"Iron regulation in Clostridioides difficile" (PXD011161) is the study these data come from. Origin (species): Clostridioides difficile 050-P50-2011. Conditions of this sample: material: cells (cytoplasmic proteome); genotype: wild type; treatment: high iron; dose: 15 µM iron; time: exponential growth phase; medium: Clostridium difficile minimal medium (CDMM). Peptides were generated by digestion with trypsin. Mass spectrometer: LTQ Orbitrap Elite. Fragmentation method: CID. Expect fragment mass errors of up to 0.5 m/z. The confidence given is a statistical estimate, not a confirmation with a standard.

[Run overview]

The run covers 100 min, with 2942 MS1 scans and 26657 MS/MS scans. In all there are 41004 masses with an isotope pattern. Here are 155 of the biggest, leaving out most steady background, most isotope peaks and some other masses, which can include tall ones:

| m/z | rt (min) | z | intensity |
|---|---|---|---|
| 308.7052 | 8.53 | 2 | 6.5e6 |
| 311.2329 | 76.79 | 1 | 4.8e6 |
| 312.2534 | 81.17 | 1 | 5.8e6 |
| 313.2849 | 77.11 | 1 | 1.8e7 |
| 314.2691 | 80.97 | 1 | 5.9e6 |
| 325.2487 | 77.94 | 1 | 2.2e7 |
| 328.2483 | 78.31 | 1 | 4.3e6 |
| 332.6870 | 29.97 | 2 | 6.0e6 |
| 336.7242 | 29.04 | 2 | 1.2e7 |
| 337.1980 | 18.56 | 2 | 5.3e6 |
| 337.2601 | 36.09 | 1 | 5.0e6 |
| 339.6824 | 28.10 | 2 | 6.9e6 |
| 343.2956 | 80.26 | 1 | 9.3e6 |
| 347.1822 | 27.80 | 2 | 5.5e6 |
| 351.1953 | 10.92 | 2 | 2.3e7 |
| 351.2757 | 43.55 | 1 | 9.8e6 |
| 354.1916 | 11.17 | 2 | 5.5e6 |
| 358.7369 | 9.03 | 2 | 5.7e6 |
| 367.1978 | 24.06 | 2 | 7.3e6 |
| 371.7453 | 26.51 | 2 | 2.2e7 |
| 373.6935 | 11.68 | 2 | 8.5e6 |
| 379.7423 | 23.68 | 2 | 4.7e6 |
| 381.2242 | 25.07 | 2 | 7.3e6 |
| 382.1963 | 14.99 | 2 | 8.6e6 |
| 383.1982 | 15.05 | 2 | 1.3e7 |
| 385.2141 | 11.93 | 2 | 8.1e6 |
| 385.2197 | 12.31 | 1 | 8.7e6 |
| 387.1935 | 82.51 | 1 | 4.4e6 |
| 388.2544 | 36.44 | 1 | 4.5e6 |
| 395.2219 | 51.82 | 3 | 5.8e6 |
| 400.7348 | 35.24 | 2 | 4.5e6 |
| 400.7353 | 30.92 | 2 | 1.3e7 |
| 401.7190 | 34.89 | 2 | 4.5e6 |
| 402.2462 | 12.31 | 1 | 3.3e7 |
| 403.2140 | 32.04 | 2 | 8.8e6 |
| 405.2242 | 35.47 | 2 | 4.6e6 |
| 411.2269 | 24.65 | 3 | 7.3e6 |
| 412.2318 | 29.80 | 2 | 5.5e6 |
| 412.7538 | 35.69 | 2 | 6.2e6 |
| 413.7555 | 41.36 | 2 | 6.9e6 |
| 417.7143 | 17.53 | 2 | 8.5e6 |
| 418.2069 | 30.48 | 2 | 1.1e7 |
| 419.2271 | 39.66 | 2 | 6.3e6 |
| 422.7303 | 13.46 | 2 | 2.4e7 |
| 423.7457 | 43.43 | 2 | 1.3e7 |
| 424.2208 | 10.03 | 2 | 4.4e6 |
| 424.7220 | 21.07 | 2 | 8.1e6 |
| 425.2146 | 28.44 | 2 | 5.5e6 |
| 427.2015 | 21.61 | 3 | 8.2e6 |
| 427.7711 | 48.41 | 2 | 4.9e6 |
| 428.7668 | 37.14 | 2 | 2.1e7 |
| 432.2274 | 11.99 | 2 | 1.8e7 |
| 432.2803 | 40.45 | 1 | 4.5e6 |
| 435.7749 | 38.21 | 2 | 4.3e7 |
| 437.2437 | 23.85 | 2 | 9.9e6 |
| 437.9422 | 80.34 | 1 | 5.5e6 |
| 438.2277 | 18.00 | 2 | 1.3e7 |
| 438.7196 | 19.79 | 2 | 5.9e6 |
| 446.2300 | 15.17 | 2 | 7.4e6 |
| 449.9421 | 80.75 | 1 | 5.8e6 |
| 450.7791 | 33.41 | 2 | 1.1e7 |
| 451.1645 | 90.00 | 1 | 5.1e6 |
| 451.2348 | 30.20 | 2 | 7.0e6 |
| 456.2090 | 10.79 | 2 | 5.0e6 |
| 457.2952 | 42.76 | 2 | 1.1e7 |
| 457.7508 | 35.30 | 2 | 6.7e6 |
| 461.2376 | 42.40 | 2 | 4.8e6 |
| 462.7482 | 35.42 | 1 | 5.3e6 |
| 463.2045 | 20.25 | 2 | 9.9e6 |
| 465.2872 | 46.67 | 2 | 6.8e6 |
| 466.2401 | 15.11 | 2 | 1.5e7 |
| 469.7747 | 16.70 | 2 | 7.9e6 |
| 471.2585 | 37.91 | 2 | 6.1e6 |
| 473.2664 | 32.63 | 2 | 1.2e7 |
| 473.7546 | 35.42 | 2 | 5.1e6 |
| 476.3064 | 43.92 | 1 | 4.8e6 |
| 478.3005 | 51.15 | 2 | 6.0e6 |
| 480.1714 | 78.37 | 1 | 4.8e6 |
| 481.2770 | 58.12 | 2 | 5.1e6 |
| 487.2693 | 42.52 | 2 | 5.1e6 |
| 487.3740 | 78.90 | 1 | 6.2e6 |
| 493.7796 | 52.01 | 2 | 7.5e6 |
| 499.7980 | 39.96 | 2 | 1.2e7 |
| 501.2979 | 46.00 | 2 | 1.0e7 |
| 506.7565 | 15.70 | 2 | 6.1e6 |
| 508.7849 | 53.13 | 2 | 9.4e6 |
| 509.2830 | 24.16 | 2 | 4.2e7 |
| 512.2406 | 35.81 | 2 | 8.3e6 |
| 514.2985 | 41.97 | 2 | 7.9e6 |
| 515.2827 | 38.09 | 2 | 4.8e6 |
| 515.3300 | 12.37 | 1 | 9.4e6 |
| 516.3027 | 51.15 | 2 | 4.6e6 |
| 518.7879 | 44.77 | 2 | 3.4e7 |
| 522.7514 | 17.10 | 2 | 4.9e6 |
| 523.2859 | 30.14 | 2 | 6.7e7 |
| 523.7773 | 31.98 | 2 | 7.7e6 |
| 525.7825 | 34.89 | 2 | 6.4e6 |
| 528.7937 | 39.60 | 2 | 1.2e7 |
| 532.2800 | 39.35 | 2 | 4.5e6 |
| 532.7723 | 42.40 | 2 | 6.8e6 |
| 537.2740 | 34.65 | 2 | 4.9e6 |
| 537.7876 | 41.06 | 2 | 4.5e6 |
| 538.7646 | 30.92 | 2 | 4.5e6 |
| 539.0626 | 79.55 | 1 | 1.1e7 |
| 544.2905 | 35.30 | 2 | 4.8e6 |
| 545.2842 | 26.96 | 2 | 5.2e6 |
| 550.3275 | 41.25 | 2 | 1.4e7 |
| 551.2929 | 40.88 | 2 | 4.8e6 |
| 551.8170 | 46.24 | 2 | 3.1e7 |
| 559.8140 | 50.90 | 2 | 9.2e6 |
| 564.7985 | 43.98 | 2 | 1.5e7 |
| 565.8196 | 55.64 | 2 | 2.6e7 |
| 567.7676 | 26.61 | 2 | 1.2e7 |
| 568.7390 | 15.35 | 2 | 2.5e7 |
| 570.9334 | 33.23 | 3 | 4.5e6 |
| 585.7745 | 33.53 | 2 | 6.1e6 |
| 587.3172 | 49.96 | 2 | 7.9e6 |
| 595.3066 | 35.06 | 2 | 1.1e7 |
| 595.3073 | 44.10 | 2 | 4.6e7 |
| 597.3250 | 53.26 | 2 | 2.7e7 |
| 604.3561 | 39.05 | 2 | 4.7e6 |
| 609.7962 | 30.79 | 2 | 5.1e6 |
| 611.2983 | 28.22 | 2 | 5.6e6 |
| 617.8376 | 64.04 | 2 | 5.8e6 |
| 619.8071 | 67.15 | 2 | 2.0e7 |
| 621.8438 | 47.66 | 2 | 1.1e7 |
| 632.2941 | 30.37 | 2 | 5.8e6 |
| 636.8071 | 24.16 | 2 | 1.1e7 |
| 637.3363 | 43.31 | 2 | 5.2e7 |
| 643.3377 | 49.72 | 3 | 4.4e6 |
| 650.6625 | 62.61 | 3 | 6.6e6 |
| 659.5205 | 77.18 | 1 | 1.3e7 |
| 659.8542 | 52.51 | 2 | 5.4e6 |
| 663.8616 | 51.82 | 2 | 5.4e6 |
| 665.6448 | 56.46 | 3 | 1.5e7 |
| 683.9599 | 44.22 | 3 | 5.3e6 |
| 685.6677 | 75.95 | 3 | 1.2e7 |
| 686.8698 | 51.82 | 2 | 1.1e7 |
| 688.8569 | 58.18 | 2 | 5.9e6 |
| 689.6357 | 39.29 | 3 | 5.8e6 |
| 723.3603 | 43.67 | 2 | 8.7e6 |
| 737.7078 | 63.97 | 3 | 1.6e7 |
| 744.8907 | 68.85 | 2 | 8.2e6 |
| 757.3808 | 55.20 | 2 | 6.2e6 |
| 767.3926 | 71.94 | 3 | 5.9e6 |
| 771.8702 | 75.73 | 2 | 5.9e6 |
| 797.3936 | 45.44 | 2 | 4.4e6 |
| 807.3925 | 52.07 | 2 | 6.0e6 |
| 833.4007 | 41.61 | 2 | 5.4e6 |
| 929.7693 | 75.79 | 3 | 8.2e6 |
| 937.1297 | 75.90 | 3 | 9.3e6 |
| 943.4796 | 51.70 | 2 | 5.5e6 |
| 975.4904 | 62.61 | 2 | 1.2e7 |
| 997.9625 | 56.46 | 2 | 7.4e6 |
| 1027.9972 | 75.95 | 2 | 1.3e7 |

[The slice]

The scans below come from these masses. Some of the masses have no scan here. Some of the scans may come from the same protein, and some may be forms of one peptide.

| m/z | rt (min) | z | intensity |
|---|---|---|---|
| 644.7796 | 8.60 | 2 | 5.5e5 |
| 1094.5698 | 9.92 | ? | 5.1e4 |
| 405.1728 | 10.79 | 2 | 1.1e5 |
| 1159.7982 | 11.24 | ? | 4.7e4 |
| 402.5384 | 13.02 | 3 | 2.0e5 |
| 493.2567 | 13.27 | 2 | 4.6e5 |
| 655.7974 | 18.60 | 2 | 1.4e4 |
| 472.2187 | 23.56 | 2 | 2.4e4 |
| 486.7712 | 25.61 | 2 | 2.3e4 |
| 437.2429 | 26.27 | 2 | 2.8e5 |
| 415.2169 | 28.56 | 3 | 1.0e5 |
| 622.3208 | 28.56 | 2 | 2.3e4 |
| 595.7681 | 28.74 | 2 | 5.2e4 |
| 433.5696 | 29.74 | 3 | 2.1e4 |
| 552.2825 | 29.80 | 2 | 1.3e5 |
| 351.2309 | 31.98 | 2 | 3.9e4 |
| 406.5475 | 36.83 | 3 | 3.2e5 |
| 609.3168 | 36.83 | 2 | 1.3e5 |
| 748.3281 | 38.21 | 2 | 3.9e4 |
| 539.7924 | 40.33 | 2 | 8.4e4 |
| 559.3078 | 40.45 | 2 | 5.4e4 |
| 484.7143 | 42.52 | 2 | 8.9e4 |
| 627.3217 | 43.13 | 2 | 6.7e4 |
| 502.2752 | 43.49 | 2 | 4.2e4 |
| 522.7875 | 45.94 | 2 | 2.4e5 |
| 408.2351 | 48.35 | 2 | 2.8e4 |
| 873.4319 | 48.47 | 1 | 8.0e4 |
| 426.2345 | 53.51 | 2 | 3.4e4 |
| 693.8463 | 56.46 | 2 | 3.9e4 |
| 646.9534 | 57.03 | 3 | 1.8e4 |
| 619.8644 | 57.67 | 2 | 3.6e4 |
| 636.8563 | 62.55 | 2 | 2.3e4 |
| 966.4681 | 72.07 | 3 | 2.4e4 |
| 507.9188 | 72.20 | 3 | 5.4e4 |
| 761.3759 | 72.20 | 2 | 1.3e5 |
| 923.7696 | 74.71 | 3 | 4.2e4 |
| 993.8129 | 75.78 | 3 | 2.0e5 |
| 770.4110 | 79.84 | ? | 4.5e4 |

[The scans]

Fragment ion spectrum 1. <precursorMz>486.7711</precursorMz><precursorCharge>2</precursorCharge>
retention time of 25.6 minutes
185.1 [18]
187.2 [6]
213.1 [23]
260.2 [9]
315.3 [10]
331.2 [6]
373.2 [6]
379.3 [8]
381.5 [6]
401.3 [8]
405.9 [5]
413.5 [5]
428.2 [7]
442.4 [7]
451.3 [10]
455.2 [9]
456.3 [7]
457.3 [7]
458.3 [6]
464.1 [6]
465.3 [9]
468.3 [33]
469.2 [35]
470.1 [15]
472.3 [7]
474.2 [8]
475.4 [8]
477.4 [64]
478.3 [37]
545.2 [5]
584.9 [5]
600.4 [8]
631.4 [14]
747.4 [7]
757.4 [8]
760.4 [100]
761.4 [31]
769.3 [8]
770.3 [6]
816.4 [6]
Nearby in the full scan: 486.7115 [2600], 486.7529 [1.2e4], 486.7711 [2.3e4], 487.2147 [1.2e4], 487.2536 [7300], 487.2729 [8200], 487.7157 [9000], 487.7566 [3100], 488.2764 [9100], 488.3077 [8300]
Explained peaks:
260.2,y2 +IK
331.2,y3 +A
631.4,y6 +GNE
760.4,y7 +E
213.1,b2 +IV
442.4,y4-H2O
185.1,a2
477.4,prec-H2O^2
761.4,y7 M+1
Best candidate: IVEGNEAIK, probability 65%; or something else, probability 35%
Protein: DUF2634 domain-containing protein (KRM00_003394, A0AAN6A6Z7), if the peptide is right

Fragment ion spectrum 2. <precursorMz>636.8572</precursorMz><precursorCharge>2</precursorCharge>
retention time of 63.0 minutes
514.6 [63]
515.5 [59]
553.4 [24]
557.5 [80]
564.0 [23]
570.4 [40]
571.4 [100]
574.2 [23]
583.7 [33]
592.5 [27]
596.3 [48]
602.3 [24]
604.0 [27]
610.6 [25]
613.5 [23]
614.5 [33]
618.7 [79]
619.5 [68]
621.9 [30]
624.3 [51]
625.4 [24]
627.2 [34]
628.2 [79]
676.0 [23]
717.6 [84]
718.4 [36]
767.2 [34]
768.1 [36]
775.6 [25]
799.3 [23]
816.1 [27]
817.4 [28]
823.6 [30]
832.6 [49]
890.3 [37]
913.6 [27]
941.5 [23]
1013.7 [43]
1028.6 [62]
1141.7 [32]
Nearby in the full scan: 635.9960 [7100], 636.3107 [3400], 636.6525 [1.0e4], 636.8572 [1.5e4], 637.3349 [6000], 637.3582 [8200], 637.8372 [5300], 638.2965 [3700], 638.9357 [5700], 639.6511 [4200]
Explained peaks:
574.2,y5
570.4,b5
913.6,b8 +EIT
1028.6,b9 +D
1141.7,b10 +I
553.4,b5-NH3
628.2,prec-H2O^2
Best candidate: LKEAQEITDII, probability 95%
Protein: Chromosome partition protein Smc (smc, Q18BB2)

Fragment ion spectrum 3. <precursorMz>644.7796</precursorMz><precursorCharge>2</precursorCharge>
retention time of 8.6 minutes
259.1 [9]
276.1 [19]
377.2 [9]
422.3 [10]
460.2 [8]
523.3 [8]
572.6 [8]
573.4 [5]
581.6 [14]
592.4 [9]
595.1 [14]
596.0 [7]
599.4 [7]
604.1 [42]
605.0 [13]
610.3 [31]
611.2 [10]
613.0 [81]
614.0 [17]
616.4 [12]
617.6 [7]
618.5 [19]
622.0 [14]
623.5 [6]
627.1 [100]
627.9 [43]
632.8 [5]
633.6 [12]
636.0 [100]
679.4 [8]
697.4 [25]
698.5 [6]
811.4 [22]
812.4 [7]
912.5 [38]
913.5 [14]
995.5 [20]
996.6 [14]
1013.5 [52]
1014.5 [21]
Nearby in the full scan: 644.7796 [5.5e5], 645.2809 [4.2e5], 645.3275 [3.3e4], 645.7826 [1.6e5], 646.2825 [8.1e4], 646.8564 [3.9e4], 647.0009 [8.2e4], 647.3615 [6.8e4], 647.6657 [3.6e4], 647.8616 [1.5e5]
Explained peaks:
422.3,y3 +M(ox)QK
523.3,y4 +T
610.3,y5 +S
697.4,y6 +S
811.4,y7 +N
912.5,y8 +T
1013.5,y9 +T
276.1,b2 +M(ox)Q
377.2,b3 +T
995.5,y9-H2O
259.1,b2-NH3
460.2,b4-H2O
592.4,b5 or y5-H2O
636.0,prec-H2O^2
611.2,y5 M+1
698.5,y6 M+1
812.4,y7 M+1
913.5,y8 M+1
996.6,y9-H2O M+1
1014.5,y9 M+1
Best candidate: M(ox)QTTNSSTM(ox)QK, probability 99%
Protein: Xanthine/uracil/thiamine/ascorbate permease family protein (pbuG, A0AB74R0W3)

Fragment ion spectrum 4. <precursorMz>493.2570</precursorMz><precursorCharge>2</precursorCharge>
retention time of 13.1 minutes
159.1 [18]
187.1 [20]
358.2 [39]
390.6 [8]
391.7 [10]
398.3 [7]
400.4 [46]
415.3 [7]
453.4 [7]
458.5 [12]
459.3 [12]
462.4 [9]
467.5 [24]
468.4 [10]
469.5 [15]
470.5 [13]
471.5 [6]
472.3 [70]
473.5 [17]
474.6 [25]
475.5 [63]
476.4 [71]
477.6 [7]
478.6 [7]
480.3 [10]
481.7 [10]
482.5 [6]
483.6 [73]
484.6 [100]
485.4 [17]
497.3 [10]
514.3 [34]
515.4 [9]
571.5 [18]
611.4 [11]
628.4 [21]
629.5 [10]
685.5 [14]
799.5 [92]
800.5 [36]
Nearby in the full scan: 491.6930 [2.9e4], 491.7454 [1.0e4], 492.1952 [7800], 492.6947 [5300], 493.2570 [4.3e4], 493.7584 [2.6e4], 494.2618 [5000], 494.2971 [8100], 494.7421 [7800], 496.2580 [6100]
Explained peaks:
358.2,y3 +PNK
472.3,y4 +N
571.5,y5 +V
685.5,y6 +N
799.5,y7 +N
400.4,y7^2
187.1,b2 +SV
415.3,b4 +NN
514.3,b5 +V
628.4,b6 +N
398.3,b4-NH3
497.3,b5-NH3
611.4,b6-NH3
159.1,a2
484.6,prec-H2O^2
473.5,y4 M+1
515.4,b5 M+1
629.5,b6 M+1
800.5,y7 M+1
Best candidate: SVNNVNPNK, probability 99%
Protein: ABC transporter, permease protein (BN1095_340293, A0A069AVP4)

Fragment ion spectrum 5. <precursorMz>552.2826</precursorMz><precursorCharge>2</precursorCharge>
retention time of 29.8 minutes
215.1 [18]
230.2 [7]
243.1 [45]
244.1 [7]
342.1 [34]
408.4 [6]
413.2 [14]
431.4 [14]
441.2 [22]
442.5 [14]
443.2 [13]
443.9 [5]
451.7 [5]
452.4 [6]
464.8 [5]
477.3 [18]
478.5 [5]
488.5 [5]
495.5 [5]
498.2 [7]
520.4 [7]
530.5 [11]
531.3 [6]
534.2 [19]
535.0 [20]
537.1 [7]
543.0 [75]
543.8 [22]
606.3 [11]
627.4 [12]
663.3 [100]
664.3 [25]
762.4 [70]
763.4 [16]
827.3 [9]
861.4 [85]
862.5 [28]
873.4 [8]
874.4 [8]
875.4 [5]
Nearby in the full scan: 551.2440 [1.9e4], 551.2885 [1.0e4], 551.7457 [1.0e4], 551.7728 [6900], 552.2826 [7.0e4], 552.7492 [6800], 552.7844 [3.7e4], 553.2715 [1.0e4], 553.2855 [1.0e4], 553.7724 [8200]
Explained peaks:
477.3,y4
606.3,y5 +E
663.3,y6 +G
762.4,y7 +V
861.4,y8 +V
431.4,y8^2
243.1,b2 +LE
342.1,b3 +V
441.2,b4 +V
498.2,b5 +G
627.4,b6 +E
215.1,a2
413.2,a4
543.0,prec-H2O^2
478.5,y4 M+1
664.3,y6 M+1
763.4,y7 M+1
862.5,y8 M+1
Best candidate: LEVVGESQDK, probability 99%
Protein: DNA topoisomerase (ATP-hydrolyzing) (gyrB_1, A0A381KNS9)

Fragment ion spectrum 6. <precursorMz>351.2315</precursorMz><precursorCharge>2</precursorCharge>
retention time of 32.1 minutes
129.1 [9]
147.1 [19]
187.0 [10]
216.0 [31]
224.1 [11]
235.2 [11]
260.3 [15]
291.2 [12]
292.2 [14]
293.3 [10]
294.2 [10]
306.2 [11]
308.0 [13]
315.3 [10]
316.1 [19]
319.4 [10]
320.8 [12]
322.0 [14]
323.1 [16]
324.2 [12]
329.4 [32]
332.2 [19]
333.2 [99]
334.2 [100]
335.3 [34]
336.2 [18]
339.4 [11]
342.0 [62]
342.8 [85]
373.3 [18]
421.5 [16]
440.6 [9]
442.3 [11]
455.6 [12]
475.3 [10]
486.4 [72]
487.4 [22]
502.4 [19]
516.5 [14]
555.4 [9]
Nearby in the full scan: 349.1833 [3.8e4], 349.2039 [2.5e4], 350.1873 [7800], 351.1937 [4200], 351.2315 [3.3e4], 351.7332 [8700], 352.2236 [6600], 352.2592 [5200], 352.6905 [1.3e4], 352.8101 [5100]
Explained peaks:
147.1,y1 +K
260.3,y2 +L
373.3,y3 +I
129.1,b2 +AG
329.4,b4 +LS
442.3,b5 +I
555.4,b6 +L
224.1,b3-H2O
342.0,prec-H2O^2
Best candidate: AGLSILK, probability 25%; or AGISIIK, probability 25%; or GTIGIIK, probability 5%; or something else, probability 45%
Protein: Cell surface protein (SAMEA1402366_00297, A0AB74QYS3), if the peptide is right

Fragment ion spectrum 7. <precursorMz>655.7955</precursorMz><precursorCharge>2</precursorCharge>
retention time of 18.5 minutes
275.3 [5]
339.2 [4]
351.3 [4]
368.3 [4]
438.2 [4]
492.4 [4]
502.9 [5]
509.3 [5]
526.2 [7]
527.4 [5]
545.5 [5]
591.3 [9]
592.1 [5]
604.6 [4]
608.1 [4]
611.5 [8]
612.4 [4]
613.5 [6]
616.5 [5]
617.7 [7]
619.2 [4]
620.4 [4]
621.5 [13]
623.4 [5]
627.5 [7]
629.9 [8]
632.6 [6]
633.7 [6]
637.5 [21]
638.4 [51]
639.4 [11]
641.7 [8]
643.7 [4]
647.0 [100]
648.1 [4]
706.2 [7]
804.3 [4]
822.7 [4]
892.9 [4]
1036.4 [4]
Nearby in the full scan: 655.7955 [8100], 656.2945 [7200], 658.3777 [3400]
Explained peaks: -
Best candidate: no confident match

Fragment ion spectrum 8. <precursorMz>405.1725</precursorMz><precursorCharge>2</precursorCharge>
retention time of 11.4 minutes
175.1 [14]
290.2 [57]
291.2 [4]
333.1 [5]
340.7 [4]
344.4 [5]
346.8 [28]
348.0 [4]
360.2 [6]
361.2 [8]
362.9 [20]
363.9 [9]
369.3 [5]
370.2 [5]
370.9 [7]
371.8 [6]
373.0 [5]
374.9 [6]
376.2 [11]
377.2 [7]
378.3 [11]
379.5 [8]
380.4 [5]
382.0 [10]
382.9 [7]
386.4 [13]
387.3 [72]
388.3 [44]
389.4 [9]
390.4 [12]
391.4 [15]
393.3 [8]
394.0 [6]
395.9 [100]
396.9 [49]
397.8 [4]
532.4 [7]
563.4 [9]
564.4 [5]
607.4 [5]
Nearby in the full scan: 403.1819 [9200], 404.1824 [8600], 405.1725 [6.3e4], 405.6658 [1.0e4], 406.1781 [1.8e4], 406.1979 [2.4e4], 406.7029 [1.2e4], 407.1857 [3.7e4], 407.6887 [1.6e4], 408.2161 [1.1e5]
Explained peaks: -
Best candidate: none found

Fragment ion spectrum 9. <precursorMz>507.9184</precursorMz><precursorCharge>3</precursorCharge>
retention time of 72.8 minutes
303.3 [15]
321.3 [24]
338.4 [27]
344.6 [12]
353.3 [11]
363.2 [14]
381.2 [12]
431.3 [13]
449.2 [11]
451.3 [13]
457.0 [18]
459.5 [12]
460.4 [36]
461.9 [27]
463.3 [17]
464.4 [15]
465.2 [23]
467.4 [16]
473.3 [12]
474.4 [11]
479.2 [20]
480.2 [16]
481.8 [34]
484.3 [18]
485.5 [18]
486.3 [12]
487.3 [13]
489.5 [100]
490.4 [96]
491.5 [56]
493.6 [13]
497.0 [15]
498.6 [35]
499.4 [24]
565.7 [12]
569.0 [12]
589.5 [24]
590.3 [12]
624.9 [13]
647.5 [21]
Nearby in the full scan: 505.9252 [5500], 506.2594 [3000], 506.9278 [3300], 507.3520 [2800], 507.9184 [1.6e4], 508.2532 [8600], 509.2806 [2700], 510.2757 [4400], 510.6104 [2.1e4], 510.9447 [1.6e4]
Explained peaks:
460.4,y4
589.5,y5 +E
461.9,y8^2 +SFV
647.5,y11^2 +EEL
487.3,b4
467.4,b8^2
344.6,y6^2 or b6^2
590.3,y5 M+1
Best candidate: DLEELSFVEGVER, probability 90%
Protein: ABC transporter, permease protein (BN1095_340293, A0A069AVP4)

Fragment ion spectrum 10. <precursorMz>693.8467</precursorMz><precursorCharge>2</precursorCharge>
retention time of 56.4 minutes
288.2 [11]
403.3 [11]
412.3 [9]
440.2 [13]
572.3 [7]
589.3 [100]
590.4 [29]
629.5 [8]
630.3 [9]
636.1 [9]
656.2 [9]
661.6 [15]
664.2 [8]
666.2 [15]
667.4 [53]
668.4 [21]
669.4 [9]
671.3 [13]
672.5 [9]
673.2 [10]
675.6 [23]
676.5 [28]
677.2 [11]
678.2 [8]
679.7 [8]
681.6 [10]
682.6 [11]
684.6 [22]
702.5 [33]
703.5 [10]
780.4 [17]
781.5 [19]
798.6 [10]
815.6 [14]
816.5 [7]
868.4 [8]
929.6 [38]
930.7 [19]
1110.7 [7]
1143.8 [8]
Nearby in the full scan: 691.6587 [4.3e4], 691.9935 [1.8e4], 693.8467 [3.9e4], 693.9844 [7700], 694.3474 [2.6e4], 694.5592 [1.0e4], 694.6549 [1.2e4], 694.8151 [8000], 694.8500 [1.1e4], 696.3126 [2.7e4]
Explained peaks:
288.2,y2 +IR
403.3,y3 +D
589.3,y5 +GE
702.5,y6 +L
815.6,y7 +L
929.6,y8 +N
1143.8,y10 +DV
629.5,y11^2 +N
798.6,b7
440.2,b4-H2O
667.4,b6-H2O
781.5,b7-NH3
590.4,y5 M+1
703.5,y6 M+1
816.5,y7 M+1
930.7,y8 M+1
Best candidate: ENDVNLLGEDIR, probability 99%
Protein: DNA topoisomerase (ATP-hydrolyzing) (gyrB_1, A0A381KNS9)

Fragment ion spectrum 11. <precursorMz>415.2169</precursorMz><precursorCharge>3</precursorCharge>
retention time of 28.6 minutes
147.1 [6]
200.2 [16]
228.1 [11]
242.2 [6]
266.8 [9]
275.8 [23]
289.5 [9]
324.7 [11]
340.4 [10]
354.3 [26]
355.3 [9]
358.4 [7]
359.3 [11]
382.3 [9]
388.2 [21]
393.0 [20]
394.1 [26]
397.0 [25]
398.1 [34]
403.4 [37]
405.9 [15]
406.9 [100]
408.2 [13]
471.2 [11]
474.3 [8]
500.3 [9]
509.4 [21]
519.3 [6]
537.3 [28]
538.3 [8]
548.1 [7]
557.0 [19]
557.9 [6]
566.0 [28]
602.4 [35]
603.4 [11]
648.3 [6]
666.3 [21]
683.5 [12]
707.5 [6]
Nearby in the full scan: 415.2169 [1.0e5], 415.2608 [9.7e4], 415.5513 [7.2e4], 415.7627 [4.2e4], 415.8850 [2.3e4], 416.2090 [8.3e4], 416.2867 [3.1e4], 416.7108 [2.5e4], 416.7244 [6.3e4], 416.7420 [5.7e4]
Explained peaks:
147.1,y1 +K
408.2,y3 +NM(ox)
537.3,y4 +E
666.3,y5 +E
509.4,y8^2 +HTL
566.0,y9^2 +I
707.5,b6
354.3,b6^2
519.3,y4-H2O
648.3,y5-H2O
538.3,y4 M+1
Best candidate: LIHTLEENM(ox)K, probability 99%
Protein: Chromosome partition protein Smc (smc, Q18BB2)

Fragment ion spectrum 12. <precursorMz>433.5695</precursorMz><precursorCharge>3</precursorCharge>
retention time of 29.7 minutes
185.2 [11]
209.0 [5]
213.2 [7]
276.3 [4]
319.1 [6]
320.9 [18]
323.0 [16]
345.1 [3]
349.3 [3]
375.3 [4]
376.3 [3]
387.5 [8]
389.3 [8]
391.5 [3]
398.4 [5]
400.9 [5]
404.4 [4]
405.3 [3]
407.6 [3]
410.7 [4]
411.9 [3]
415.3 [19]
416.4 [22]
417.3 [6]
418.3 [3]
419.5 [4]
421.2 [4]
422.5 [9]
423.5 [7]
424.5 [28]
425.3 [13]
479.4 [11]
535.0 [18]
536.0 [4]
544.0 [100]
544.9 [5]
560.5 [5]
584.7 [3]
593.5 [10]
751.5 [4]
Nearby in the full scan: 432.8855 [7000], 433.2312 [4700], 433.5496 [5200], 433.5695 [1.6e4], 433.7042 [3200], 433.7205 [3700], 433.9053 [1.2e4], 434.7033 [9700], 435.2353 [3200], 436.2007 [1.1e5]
Explained peaks:
387.5,y7^2
422.5,y8^2 +A
479.4,y9^2 +I
544.0,y10^2 +E
593.5,y11^2 +V
213.2,b2 +LV
398.4,b8^2
535.0,y10-H2O^2
185.2,a2
Best candidate: LVEIAPGDNDKK, probability 90%
Protein: 4-aminobutyrate aminotransferase (gabT, A0AB74R1T2)

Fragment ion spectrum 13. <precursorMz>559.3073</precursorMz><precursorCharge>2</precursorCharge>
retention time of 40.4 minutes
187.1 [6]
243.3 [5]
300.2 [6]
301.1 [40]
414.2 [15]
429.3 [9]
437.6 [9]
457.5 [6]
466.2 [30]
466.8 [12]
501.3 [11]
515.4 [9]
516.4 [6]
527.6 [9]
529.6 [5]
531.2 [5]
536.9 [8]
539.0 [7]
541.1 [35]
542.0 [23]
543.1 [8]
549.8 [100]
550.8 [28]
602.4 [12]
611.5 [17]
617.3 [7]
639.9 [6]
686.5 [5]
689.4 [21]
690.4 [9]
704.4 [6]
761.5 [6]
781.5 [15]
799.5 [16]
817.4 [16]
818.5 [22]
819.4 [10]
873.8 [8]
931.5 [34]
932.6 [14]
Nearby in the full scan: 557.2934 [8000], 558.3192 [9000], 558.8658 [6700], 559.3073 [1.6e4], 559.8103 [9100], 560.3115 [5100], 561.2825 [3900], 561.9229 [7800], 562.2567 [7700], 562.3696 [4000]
Explained peaks:
301.1,y3 +PGK
414.2,y4 +L
501.3,y5 +S
602.4,y6 +T
689.4,y7 +S
818.5,y8 +E
931.5,y9 +L
466.2,y9^2
300.2,b3 +SVL
429.3,b4 +E
617.3,b6 +ST
704.4,b7 +S
817.4,b8 +L
686.5,b7-H2O
799.5,b8-H2O
549.8,prec-H2O^2
690.4,y7 M+1
819.4,y8 M+1
932.6,y9 M+1
Best candidate: SVLESTSLPGK, probability 99%
Protein: DNA topoisomerase (ATP-hydrolyzing) (gyrB_1, A0A381KNS9)

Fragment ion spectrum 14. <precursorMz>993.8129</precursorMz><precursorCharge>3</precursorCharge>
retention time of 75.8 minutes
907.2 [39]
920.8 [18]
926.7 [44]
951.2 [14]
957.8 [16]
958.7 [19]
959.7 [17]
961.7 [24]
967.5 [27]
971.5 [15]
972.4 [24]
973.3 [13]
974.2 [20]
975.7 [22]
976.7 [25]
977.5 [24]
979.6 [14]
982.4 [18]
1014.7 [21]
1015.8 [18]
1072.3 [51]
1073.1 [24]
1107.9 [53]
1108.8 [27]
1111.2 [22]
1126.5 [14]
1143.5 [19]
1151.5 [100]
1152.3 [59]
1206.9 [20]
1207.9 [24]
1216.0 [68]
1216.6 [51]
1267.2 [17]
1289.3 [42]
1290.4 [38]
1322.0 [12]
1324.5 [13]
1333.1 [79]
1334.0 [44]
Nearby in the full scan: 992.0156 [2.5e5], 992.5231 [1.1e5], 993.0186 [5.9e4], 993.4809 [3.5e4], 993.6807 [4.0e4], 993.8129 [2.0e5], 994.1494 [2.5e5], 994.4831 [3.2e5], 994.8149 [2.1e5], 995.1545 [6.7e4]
Explained peaks:
907.2,y16^2
957.8,y17^2 +T
1014.7,y18^2 +N
1072.3,y19^2 +D
1107.9,y20^2 +A
1151.5,y21^2 +S
1216.0,y22^2 +E
1289.3,y23^2 +F
1333.1,y24^2 +S
926.7,y25^3 +I
Best candidate: TTISFESADNTGLTDDM(ox)SIFLKPFNAK, probability 90%
Protein: ABC transporter, permease protein (BN1095_340293, A0A069AVP4)

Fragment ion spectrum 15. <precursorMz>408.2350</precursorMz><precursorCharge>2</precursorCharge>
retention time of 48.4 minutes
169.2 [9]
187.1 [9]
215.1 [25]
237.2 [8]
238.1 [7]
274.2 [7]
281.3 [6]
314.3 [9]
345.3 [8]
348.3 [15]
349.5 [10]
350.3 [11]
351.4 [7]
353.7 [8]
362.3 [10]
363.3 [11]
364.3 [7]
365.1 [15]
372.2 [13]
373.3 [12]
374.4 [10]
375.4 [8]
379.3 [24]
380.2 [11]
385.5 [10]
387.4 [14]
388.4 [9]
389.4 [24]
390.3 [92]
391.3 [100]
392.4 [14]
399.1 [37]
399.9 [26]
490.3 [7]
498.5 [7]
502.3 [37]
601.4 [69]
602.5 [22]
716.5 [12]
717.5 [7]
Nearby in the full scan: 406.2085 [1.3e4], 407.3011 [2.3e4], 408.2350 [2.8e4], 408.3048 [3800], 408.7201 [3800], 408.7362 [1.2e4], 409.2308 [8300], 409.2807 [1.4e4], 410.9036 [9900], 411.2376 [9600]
Explained peaks:
274.2,y2 +RV
387.4,y3 +L
502.3,y4 +D
601.4,y5 +V
716.5,y6 +D
215.1,b2 +VD
314.3,b3 +V
187.1,a2
399.1,prec-H2O^2
602.5,y5 M+1
717.5,y6 M+1
Best candidate: VDVDLRV, probability 99%
Protein: Adenylosuccinate lyase (KRQ00_000507, A0A9P3WSH4)

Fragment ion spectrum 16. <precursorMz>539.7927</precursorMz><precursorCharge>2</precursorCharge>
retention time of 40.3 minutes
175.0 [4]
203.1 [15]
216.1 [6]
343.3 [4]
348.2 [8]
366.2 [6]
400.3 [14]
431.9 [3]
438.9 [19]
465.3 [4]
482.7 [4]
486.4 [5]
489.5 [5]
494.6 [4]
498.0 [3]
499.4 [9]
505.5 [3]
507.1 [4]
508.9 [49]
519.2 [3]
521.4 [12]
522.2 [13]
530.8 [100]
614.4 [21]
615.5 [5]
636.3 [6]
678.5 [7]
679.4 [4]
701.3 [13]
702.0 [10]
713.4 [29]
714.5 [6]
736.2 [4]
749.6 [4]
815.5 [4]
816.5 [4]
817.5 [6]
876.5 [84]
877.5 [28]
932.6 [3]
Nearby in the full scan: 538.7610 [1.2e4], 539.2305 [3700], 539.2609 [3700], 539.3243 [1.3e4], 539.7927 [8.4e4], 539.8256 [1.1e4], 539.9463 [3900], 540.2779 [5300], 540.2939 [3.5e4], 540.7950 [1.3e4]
Explained peaks:
343.3,y3 +PVK
400.3,y4 +G
499.4,y5 +V
614.4,y6 +D
713.4,y7 +V
876.5,y8 +Y
438.9,y8^2
489.5,y9^2 +T
203.1,b2 +TT
366.2,b3 +Y
465.3,b4 +V
736.2,b7 +DVG
932.6,b9 +PV
348.2,b3-H2O
815.5,b8-H2O
530.8,prec-H2O^2
615.5,y6 M+1
714.5,y7 M+1
877.5,y8 M+1
Best candidate: TTYVDVGPVK, probability 99%
Protein: ABC transporter, permease protein (BN1095_340293, A0A069AVP4)

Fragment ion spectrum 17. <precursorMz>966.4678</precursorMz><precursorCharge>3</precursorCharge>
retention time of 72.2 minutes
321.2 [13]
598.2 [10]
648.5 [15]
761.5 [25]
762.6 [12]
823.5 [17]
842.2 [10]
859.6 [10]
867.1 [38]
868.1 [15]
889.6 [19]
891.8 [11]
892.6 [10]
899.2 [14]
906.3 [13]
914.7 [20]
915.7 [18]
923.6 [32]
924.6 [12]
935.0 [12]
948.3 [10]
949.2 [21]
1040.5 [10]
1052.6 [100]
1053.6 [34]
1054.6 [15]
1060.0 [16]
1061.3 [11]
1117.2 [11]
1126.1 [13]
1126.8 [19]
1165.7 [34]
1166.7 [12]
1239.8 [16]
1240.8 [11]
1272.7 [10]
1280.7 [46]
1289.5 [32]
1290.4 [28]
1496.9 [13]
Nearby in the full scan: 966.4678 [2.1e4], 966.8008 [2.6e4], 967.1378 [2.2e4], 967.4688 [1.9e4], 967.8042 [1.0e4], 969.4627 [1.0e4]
Explained peaks:
321.2,y3 +SSK
648.5,y6 +DLV
761.5,y7 +L
889.6,y8 +Q
1052.6,y9 +Y
1165.7,y10 +I
823.5,b7
867.1,b15^2
923.6,b16^2 +I
1239.8,b21^2
1289.5,b22^2 +V
914.7,b16-H2O^2
1060.0,b18-H2O^2
762.6,y7 M+1
1053.6,y9 M+1
1166.7,y10 M+1
Best candidate: KAFDTLM(ox)SQNSYSNEIYQLDLVSSK, probability 90%
Protein: ABC transporter, permease protein (BN1095_340293, A0A069AVP4)

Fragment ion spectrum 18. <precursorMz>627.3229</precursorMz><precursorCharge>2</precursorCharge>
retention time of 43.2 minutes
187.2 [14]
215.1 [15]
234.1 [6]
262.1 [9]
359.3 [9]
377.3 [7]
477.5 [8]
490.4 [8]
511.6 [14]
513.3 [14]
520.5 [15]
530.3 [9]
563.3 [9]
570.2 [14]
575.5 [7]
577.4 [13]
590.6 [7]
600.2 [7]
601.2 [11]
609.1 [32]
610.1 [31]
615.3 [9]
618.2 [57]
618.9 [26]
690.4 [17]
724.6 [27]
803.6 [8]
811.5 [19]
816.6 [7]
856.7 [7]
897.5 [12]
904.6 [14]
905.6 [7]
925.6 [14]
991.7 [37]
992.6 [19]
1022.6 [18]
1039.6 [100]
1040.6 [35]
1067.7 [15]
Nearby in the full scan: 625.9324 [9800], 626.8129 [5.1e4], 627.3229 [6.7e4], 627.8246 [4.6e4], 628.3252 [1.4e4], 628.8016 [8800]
Explained peaks:
377.3,y3 +ETK
490.4,y4 +I
577.4,y5 +S
724.6,y6 +F
811.5,y7 +S
925.6,y8 +N
1039.6,y9 +N
520.5,y9^2
215.1,b2 +TI
530.3,b5 +NNS
359.3,y3-H2O
1022.6,y9-NH3
513.3,b5-NH3
187.2,a2
618.2,prec-H2O^2
1040.6,y9 M+1
Best candidate: TINNSFSIETK, probability 99%
Protein: Adhesin (A0A4D6CAB7)

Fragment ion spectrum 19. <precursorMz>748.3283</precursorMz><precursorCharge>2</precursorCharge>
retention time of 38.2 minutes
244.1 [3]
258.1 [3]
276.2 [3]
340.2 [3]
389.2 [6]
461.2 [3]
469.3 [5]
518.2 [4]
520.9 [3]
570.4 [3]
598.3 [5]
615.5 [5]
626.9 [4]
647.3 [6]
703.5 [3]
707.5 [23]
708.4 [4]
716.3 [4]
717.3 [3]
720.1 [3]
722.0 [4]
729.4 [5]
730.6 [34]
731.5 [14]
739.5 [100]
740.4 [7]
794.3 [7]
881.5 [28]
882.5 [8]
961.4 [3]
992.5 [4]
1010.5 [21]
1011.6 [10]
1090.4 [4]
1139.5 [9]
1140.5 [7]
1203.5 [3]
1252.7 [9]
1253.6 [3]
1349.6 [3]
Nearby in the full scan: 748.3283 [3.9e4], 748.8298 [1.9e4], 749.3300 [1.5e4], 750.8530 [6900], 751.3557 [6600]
Explained peaks:
276.2,y2 +EK
389.2,y3 +I
518.2,y4 +E
647.3,y5 +E
794.3,y6 +M(ox)
881.5,y7 +S
1010.5,y8 +E
1139.5,y9 +E
570.4,y9^2
1252.7,y10 +L
626.9,y10^2
244.1,b2 +QD
615.5,b5 +LEE
258.1,y2-H2O
992.5,y8-H2O
340.2,b3-NH3
469.3,b4-NH3
598.3,b5-NH3
961.4,b8-NH3
1090.4,b9-NH3
1203.5,b10-NH3
739.5,prec-H2O^2
882.5,y7 M+1
1011.6,y8 M+1
1140.5,y9 M+1
1253.6,y10 M+1
Best candidate: QDLEESM(ox)EEIEK, probability 99%
Protein: Chromosome partition protein Smc (smc, Q18BB2)

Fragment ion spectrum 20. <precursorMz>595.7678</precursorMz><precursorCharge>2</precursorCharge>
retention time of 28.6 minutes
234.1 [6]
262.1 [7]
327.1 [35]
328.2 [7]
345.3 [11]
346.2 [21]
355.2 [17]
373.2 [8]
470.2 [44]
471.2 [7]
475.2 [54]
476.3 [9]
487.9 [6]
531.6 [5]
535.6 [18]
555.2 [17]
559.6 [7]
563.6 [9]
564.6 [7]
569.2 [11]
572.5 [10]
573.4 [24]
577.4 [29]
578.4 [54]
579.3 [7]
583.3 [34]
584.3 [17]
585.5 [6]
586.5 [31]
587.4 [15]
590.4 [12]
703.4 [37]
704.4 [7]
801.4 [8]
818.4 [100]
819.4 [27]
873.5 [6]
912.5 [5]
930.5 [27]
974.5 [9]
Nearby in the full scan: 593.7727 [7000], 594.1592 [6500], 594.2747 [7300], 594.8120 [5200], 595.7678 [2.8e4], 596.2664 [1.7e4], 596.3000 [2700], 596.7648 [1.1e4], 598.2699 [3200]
Explained peaks:
346.2,y3 +GNR
475.2,y4 +E
590.4,y5 +D
703.4,y6 +I
818.4,y7 +D
974.5,y9 +GV
487.9,y9^2
373.2,b4
801.4,y7-NH3
355.2,b4-H2O
470.2,b5-H2O
583.3,b6-H2O
345.3,a4
586.5,prec-H2O^2
476.3,y4 M+1
584.3,b6-H2O M+1
704.4,y6 M+1
819.4,y7 M+1
Best candidate: ESGVDIDEGNR, probability 99%
Protein: Phosphoribosylformylglycinamidine cyclo-ligase (purM, A0A346UXZ9)

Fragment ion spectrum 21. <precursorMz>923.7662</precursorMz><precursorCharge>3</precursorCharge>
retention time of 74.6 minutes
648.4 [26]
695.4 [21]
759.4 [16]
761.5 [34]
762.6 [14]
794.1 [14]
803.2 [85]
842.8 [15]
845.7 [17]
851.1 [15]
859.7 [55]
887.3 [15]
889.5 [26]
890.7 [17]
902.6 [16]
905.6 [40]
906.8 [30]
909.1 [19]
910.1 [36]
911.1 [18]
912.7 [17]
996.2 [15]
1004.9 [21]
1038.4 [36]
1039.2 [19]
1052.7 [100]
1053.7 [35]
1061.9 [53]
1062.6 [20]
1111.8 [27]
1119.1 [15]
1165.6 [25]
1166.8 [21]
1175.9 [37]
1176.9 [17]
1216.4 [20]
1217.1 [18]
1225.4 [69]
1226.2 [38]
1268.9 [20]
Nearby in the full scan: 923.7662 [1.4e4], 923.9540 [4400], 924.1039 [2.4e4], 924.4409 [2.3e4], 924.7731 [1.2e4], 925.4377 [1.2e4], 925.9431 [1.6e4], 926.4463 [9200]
Relative to scan 17, this peptide measures about 128.10 Da lighter. The peaks in common include that scan's y6, y7, y8, y9 and y10. Shifted by that mass, divided by the ion's charge: that scan's b7 to 695.4 (b6 here), b15^2 to 803.2 (b14^2 here), b16^2 to 859.7 (b15^2 here), b21^2 to 1175.9 (b20^2 here), b22^2 to 1225.4 (b21^2 here).
Explained peaks:
648.4,y6
761.5,y7 +L
889.5,y8 +Q
1052.7,y9 +Y
1165.6,y10 +I
1038.4,y18^2
1111.8,y19^2 +M(ox)
695.4,b6
803.2,b14^2
859.7,b15^2 +I
1004.9,b17^2 +YQ
1061.9,b18^2 +L
1119.1,b19^2 +D
1175.9,b20^2 +L
1225.4,b21^2 +V
1268.9,b22^2 +S
794.1,b14-H2O^2
996.2,b17-H2O^2
1216.4,b21-H2O^2
762.6,y7 M+1
1053.7,y9 M+1
Best candidate: AFDTLM(ox)SQNSYSNEIYQLDLVSSK, probability 90%
Protein: ABC transporter, permease protein (BN1095_340293, A0A069AVP4)

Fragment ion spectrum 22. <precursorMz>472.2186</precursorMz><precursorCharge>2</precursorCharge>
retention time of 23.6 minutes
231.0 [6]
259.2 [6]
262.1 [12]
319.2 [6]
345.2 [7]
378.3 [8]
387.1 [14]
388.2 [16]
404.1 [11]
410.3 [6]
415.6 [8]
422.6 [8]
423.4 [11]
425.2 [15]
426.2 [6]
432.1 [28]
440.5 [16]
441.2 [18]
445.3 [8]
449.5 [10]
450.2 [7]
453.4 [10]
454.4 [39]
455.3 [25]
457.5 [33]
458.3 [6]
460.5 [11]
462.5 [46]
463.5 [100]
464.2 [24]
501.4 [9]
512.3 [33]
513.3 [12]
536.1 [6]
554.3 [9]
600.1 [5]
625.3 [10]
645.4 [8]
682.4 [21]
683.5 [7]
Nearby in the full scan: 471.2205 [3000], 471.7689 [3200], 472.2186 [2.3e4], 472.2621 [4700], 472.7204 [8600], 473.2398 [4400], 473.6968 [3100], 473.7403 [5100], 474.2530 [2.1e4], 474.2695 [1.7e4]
Explained peaks:
425.2,y3 +YSR
512.3,y4 +S
625.3,y5 +I
682.4,y6 +G
319.2,b3 +M(ox)NG
432.1,b4 +I
262.1,b2 or y2
463.5,prec-H2O^2
426.2,y3 M+1
513.3,y4 M+1
683.5,y6 M+1
Best candidate: M(ox)NGISYSR, probability 99%
Protein: Large ribosomal subunit protein bL20 (rplT, Q189N4)

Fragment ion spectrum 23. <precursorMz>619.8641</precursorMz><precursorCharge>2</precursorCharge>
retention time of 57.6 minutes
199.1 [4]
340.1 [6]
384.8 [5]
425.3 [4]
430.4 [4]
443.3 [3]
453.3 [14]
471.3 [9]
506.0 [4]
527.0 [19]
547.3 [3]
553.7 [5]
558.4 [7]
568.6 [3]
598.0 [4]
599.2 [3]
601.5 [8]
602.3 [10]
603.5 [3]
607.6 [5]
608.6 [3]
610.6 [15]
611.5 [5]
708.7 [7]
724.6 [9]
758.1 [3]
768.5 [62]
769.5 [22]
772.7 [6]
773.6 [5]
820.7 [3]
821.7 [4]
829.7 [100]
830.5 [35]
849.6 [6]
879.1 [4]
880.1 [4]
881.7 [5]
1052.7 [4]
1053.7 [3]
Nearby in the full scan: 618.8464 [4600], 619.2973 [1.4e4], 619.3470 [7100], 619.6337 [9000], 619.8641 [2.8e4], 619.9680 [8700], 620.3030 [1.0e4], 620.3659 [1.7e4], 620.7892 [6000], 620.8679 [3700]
Explained peaks:
430.4,y4
558.4,y6 +GA
768.5,y8 +PL
384.8,y8^2
881.7,y9 +L
1052.7,y12 +GGG
527.0,y12^2
471.3,b6
340.1,b5-H2O
453.3,b6-H2O
443.3,a6
610.6,prec-H2O^2
769.5,y8 M+1
1053.7,y12 M+1
Best candidate: SVGGGLPLGAVVGR, probability 90%
Protein: 4-aminobutyrate aminotransferase (gabT, A0AB74R1T2)

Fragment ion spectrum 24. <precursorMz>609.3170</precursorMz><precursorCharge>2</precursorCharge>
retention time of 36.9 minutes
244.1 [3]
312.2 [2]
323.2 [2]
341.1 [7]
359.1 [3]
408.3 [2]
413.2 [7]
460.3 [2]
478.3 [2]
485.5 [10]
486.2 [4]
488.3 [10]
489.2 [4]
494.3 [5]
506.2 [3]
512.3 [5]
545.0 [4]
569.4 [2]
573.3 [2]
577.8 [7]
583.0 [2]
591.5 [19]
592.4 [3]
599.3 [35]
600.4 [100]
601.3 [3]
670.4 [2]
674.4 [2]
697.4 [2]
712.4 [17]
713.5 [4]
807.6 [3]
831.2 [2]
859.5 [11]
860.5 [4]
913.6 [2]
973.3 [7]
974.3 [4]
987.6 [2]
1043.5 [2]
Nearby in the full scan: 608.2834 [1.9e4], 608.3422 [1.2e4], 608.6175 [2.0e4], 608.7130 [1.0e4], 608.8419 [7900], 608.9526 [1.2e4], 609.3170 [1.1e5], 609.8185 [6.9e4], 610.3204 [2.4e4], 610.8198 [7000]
Explained peaks:
312.2,y2 +HR
413.2,y3 +T
512.3,y4 +V
599.3,y5 +S
712.4,y6 +I
859.5,y7 +F
987.6,y8 +Q
545.0,y9^2 +T
359.1,b3 +ETQ
506.2,b4 +F
1043.5,b9
485.5,y8-H2O^2
341.1,b3-H2O
488.3,b4-H2O
478.3,a4
600.4,prec-H2O^2
713.5,y6 M+1
860.5,y7 M+1
Best candidate: ETQFISVTHR, probability 99%
Protein: Chromosome partition protein Smc (smc, Q18BB2)

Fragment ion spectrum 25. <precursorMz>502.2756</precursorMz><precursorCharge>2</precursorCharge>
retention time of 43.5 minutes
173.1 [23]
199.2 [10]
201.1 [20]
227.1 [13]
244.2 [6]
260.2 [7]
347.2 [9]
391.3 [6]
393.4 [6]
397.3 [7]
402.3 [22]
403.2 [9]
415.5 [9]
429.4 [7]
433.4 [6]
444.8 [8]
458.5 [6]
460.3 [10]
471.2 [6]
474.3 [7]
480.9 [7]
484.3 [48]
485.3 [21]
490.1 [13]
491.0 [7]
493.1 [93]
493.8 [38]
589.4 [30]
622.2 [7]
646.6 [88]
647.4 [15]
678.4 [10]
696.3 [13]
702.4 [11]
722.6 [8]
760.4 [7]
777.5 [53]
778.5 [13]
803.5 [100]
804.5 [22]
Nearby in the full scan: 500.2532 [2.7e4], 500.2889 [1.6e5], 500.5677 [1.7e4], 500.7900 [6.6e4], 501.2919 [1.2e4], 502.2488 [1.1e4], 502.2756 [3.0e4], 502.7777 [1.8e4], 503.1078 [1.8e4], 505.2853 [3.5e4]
Explained peaks:
347.2,y3 +DGR
460.3,y4 +L
589.4,y5 +E
702.4,y6 +I
803.5,y7 +T
402.3,y7^2
201.1,b2 +TV
397.3,b4-H2O
173.1,a2
493.1,prec-H2O^2
804.5,y7 M+1
Best candidate: TVTIELDGR, probability 75%; or something else, probability 25%
Protein: Adhesin (A0A4D6CAB7), if the peptide is right

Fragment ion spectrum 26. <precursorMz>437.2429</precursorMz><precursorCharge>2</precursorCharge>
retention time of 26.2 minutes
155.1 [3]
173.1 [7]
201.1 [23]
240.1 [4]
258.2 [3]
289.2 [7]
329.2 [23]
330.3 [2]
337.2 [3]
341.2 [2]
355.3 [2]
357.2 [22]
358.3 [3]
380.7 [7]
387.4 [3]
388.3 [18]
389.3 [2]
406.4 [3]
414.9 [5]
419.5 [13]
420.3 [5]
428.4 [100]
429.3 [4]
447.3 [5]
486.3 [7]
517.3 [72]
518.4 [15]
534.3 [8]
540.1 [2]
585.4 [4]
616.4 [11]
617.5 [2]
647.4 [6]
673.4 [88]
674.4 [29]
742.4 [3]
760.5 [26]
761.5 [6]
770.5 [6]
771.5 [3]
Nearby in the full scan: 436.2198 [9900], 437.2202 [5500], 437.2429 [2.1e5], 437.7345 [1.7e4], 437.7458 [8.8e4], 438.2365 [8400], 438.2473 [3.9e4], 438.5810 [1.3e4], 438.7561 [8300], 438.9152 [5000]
Explained peaks:
289.2,y2 +NR
388.3,y3 +V
517.3,y4 +E
616.4,y5 +V
673.4,y6 +G
337.2,y6^2
760.5,y7 +S
380.7,y7^2
201.1,b2 +LS
258.2,b3 +G
357.2,b4 +V
486.3,b5 +E
585.4,b6 +V
742.4,y7-H2O
240.1,b3-H2O
173.1,a2
329.2,a4
428.4,prec-H2O^2
358.3,b4 M+1
389.3,y3 M+1
518.4,y4 M+1
617.5,y5 M+1
674.4,y6 M+1
761.5,y7 M+1
Best candidate: LSGVEVNR, probability 99%
Protein: Large ribosomal subunit protein bL20 (rplT, Q189N4)

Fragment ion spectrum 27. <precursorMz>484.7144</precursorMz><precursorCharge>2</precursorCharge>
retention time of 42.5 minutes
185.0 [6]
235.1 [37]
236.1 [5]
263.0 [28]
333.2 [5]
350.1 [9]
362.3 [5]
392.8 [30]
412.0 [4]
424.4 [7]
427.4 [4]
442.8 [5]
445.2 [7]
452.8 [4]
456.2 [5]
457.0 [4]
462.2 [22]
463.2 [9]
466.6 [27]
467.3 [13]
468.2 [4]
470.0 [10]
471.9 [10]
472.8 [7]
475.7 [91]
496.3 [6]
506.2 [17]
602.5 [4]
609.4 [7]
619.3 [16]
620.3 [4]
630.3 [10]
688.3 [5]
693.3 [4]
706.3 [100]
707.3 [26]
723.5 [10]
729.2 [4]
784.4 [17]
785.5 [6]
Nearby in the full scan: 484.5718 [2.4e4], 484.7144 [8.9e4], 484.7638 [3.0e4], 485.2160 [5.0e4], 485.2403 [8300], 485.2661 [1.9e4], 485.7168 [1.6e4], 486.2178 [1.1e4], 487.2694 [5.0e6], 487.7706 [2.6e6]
Explained peaks:
506.2,y4
619.3,y5 +L
706.3,y6 +S
263.0,b2 +DF
350.1,b3 +S
463.2,b4 +L
693.3,b6 +DD
688.3,y6-H2O
445.2,b4-H2O
235.1,a2
475.7,prec-H2O^2
620.3,y5 M+1
707.3,y6 M+1
Best candidate: DFSLDDEK, probability 99%
Protein: ABC transporter, permease protein (BN1095_340293, A0A069AVP4)

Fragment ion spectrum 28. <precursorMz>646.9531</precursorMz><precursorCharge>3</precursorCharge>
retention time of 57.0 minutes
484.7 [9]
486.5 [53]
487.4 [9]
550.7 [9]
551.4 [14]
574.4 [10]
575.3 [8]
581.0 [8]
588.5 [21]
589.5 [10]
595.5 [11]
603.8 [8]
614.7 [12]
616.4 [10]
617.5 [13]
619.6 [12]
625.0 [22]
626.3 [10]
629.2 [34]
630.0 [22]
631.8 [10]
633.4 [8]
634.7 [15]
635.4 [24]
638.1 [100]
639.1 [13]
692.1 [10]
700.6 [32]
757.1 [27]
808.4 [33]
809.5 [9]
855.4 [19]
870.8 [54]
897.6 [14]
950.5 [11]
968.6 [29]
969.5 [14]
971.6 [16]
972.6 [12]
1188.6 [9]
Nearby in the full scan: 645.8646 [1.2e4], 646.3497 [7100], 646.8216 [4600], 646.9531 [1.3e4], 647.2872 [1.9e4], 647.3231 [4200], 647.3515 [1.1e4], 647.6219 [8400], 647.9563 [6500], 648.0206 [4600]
Explained peaks:
551.4,y4
808.4,y7 +GVT
971.6,y8 +Y
486.5,y8^2
855.4,b8
968.6,b9 +I
1188.6,b11 +YG
950.5,b9-H2O
635.4,y5-NH3 or b12-H2O^2
809.5,y7 M+1
969.5,b9 M+1
972.6,y8 M+1
Best candidate: GTM(ox)EAADYIYGVTM(ox)QEK, probability 90%
Protein: Chromosome partition protein Smc (smc, Q18BB2)

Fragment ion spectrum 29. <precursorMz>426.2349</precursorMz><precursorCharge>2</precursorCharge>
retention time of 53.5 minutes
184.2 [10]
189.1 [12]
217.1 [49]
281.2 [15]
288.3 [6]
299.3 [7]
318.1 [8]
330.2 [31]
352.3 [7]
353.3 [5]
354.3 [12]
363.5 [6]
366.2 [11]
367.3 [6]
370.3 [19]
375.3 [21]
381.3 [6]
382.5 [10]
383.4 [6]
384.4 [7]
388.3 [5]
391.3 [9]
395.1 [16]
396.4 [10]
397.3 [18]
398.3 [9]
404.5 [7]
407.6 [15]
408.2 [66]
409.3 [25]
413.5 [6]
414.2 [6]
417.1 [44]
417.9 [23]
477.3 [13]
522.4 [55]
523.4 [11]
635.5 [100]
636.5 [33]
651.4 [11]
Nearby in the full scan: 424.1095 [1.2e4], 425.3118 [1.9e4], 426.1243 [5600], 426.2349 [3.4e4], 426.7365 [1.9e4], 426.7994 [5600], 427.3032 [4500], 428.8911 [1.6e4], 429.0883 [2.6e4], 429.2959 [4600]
Explained peaks:
288.3,y2 +LR
375.3,y3 +S
522.4,y4 +F
635.5,y5 +L
217.1,b2 +SE
330.2,b3 +L
477.3,b4 +F
189.1,a2
417.1,prec-H2O^2
523.4,y4 M+1
636.5,y5 M+1
Best candidate: SELFSLR, probability 99%
Protein: Large ribosomal subunit protein uL29 (rpmC, Q18CG9)

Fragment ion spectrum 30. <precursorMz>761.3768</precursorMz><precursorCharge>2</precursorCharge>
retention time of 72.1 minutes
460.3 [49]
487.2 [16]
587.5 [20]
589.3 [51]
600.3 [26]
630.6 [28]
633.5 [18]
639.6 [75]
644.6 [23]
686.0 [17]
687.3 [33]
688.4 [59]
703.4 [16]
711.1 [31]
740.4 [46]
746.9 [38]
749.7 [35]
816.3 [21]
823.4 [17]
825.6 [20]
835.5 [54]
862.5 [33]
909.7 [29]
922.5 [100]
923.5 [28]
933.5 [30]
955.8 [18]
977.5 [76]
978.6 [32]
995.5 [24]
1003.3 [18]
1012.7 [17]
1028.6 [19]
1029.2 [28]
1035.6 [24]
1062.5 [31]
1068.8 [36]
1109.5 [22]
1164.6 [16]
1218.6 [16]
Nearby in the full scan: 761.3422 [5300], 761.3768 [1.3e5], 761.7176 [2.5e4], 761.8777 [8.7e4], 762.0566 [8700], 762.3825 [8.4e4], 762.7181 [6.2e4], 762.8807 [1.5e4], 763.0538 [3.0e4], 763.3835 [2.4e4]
Same neutral mass as scan 9, at another charge. Recurring here: that scan's b4, y4 and y5.
Explained peaks:
460.3,y4
589.3,y5 +E
688.4,y6 +V
835.5,y7 +F
922.5,y8 +S
1035.6,y9 +L
1164.6,y10 +E
487.2,b4
600.3,b5 +L
687.3,b6 +S
933.5,b8 +FV
1062.5,b9 +E
1218.6,b11 +GV
816.3,b7-H2O
923.5,y8 M+1
Best candidate: DLEELSFVEGVER, probability 99%
Protein: ABC transporter, permease protein (BN1095_340293, A0A069AVP4)

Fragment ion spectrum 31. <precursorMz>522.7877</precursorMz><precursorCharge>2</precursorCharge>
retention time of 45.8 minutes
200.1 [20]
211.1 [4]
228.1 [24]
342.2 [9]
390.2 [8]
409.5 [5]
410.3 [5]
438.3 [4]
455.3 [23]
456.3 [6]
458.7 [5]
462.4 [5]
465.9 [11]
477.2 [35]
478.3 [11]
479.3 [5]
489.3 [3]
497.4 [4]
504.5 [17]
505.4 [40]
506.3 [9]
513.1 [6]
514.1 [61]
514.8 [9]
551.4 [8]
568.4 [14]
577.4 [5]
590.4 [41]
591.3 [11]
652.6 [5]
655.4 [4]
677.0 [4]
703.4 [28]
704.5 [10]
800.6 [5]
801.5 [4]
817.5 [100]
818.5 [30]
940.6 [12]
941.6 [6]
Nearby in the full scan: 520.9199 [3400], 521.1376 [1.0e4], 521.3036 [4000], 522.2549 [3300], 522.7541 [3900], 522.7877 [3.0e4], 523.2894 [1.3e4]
Explained peaks:
390.2,y4
477.2,y5 +S
590.4,y6 +L
703.4,y7 +L
817.5,y8 +N
409.5,y8^2
465.9,y9^2 +L
228.1,b2 +NL
342.2,b3 +N
455.3,b4 +L
568.4,b5 +L
655.4,b6 +S
800.6,y8-NH3
211.1,b2-NH3
438.3,b4-NH3
551.4,b5-NH3
200.1,a2
514.1,prec-H2O^2
514.8,prec-NH3^2
456.3,b4 M+1
478.3,y5 M+1
591.3,y6 M+1
704.5,y7 M+1
818.5,y8 M+1
Best candidate: NLNLLSGGEK, probability 99%
Protein: Chromosome partition protein Smc (smc, Q18BB2)

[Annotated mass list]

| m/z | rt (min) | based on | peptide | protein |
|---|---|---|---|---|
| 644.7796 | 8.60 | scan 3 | M(ox)QTTNSSTM(ox)QK | pbuG |
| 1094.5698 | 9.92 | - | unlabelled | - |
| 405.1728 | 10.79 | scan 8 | unlabelled | - |
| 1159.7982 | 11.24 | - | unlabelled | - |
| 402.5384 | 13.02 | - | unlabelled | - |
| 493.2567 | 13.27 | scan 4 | SVNNVNPNK | ABC transporter, permease protein (A0A069AVP4) |
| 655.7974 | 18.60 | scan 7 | unlabelled | - |
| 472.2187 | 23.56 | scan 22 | M(ox)NGISYSR | rplT |
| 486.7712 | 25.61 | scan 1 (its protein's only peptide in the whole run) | IVEGNEAIK (uncertain) | DUF2634 domain-containing protein (A0AAN6A6Z7), if the peptide is right (rests on one peptide) |
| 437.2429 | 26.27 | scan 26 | LSGVEVNR | rplT |
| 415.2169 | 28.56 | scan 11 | LIHTLEENM(ox)K | smc |
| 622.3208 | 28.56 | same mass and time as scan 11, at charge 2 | LIHTLEENM(ox)K | smc |
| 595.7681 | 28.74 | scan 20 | ESGVDIDEGNR | purM |
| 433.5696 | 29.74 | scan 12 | LVEIAPGDNDKK | gabT |
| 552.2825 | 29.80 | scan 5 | LEVVGESQDK | DNA topoisomerase (ATP-hydrolyzing) (A0A381KNS9) |
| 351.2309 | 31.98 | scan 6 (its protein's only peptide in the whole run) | AGLSILK (only a guess) | Cell surface protein (A0AB74QYS3), if the peptide is right (rests on one peptide) |
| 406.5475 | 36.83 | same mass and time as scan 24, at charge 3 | ETQFISVTHR | smc |
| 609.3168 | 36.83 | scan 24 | ETQFISVTHR | smc |
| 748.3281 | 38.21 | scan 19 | QDLEESM(ox)EEIEK | smc |
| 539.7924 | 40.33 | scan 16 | TTYVDVGPVK | ABC transporter, permease protein (A0A069AVP4) |
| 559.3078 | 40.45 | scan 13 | SVLESTSLPGK | DNA topoisomerase (ATP-hydrolyzing) (A0A381KNS9) |
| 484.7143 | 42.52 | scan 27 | DFSLDDEK | ABC transporter, permease protein (A0A069AVP4) |
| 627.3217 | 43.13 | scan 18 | TINNSFSIETK | Adhesin (A0A4D6CAB7) |
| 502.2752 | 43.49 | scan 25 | TVTIELDGR (uncertain) | Adhesin (A0A4D6CAB7), if the peptide is right |
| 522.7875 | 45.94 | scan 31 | NLNLLSGGEK | smc |
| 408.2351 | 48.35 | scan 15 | VDVDLRV | Adenylosuccinate lyase (A0A9P3WSH4) |
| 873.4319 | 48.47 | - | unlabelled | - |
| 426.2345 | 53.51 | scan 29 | SELFSLR | rpmC |
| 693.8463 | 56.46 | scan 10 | ENDVNLLGEDIR | DNA topoisomerase (ATP-hydrolyzing) (A0A381KNS9) |
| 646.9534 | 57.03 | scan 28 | GTM(ox)EAADYIYGVTM(ox)QEK | smc |
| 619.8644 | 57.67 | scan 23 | SVGGGLPLGAVVGR | gabT |
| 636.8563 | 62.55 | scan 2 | LKEAQEITDII | smc |
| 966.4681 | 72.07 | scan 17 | KAFDTLM(ox)SQNSYSNEIYQLDLVSSK | ABC transporter, permease protein (A0A069AVP4) |
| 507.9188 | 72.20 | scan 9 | DLEELSFVEGVER | ABC transporter, permease protein (A0A069AVP4) |
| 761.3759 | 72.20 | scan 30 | DLEELSFVEGVER | ABC transporter, permease protein (A0A069AVP4) |
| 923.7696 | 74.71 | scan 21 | AFDTLM(ox)SQNSYSNEIYQLDLVSSK | ABC transporter, permease protein (A0A069AVP4) |
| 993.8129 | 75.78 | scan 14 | TTISFESADNTGLTDDM(ox)SIFLKPFNAK | ABC transporter, permease protein (A0A069AVP4) |
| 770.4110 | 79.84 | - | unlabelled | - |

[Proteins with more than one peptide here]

- Scans 2, 11, 19, 24, 28 and 31: 6 peptides of Chromosome partition protein Smc (smc, Q18BB2). These scans cover residues 1005-1026, 1081-1090, 1137-1146, 1148-1164 and 1174-1184 of its 1184 residues.
- Scans 4, 9, 14, 16, 17, 21, 27 and 30: 7 peptides of ABC transporter, permease protein (BN1095_340293, A0A069AVP4). These scans cover residues 49-97, 121-130, 142-149 and 216-240 of its 410 residues.
- Scans 5, 10 and 13: 3 peptides of DNA topoisomerase (ATP-hydrolyzing) (gyrB_1, A0A381KNS9). These scans cover residues 153-162, 305-316 and 396-406 of its 514 residues.
- Scans 12 and 23: 2 peptides of 4-aminobutyrate aminotransferase (gabT, A0AB74R1T2). These scans cover residues 98-109 and 272-285 of its 441 residues.
- Scans 22 and 26: 2 peptides of Large ribosomal subunit protein bL20 (rplT, Q189N4). These scans cover residues 71-78 and 85-92 of its 118 residues.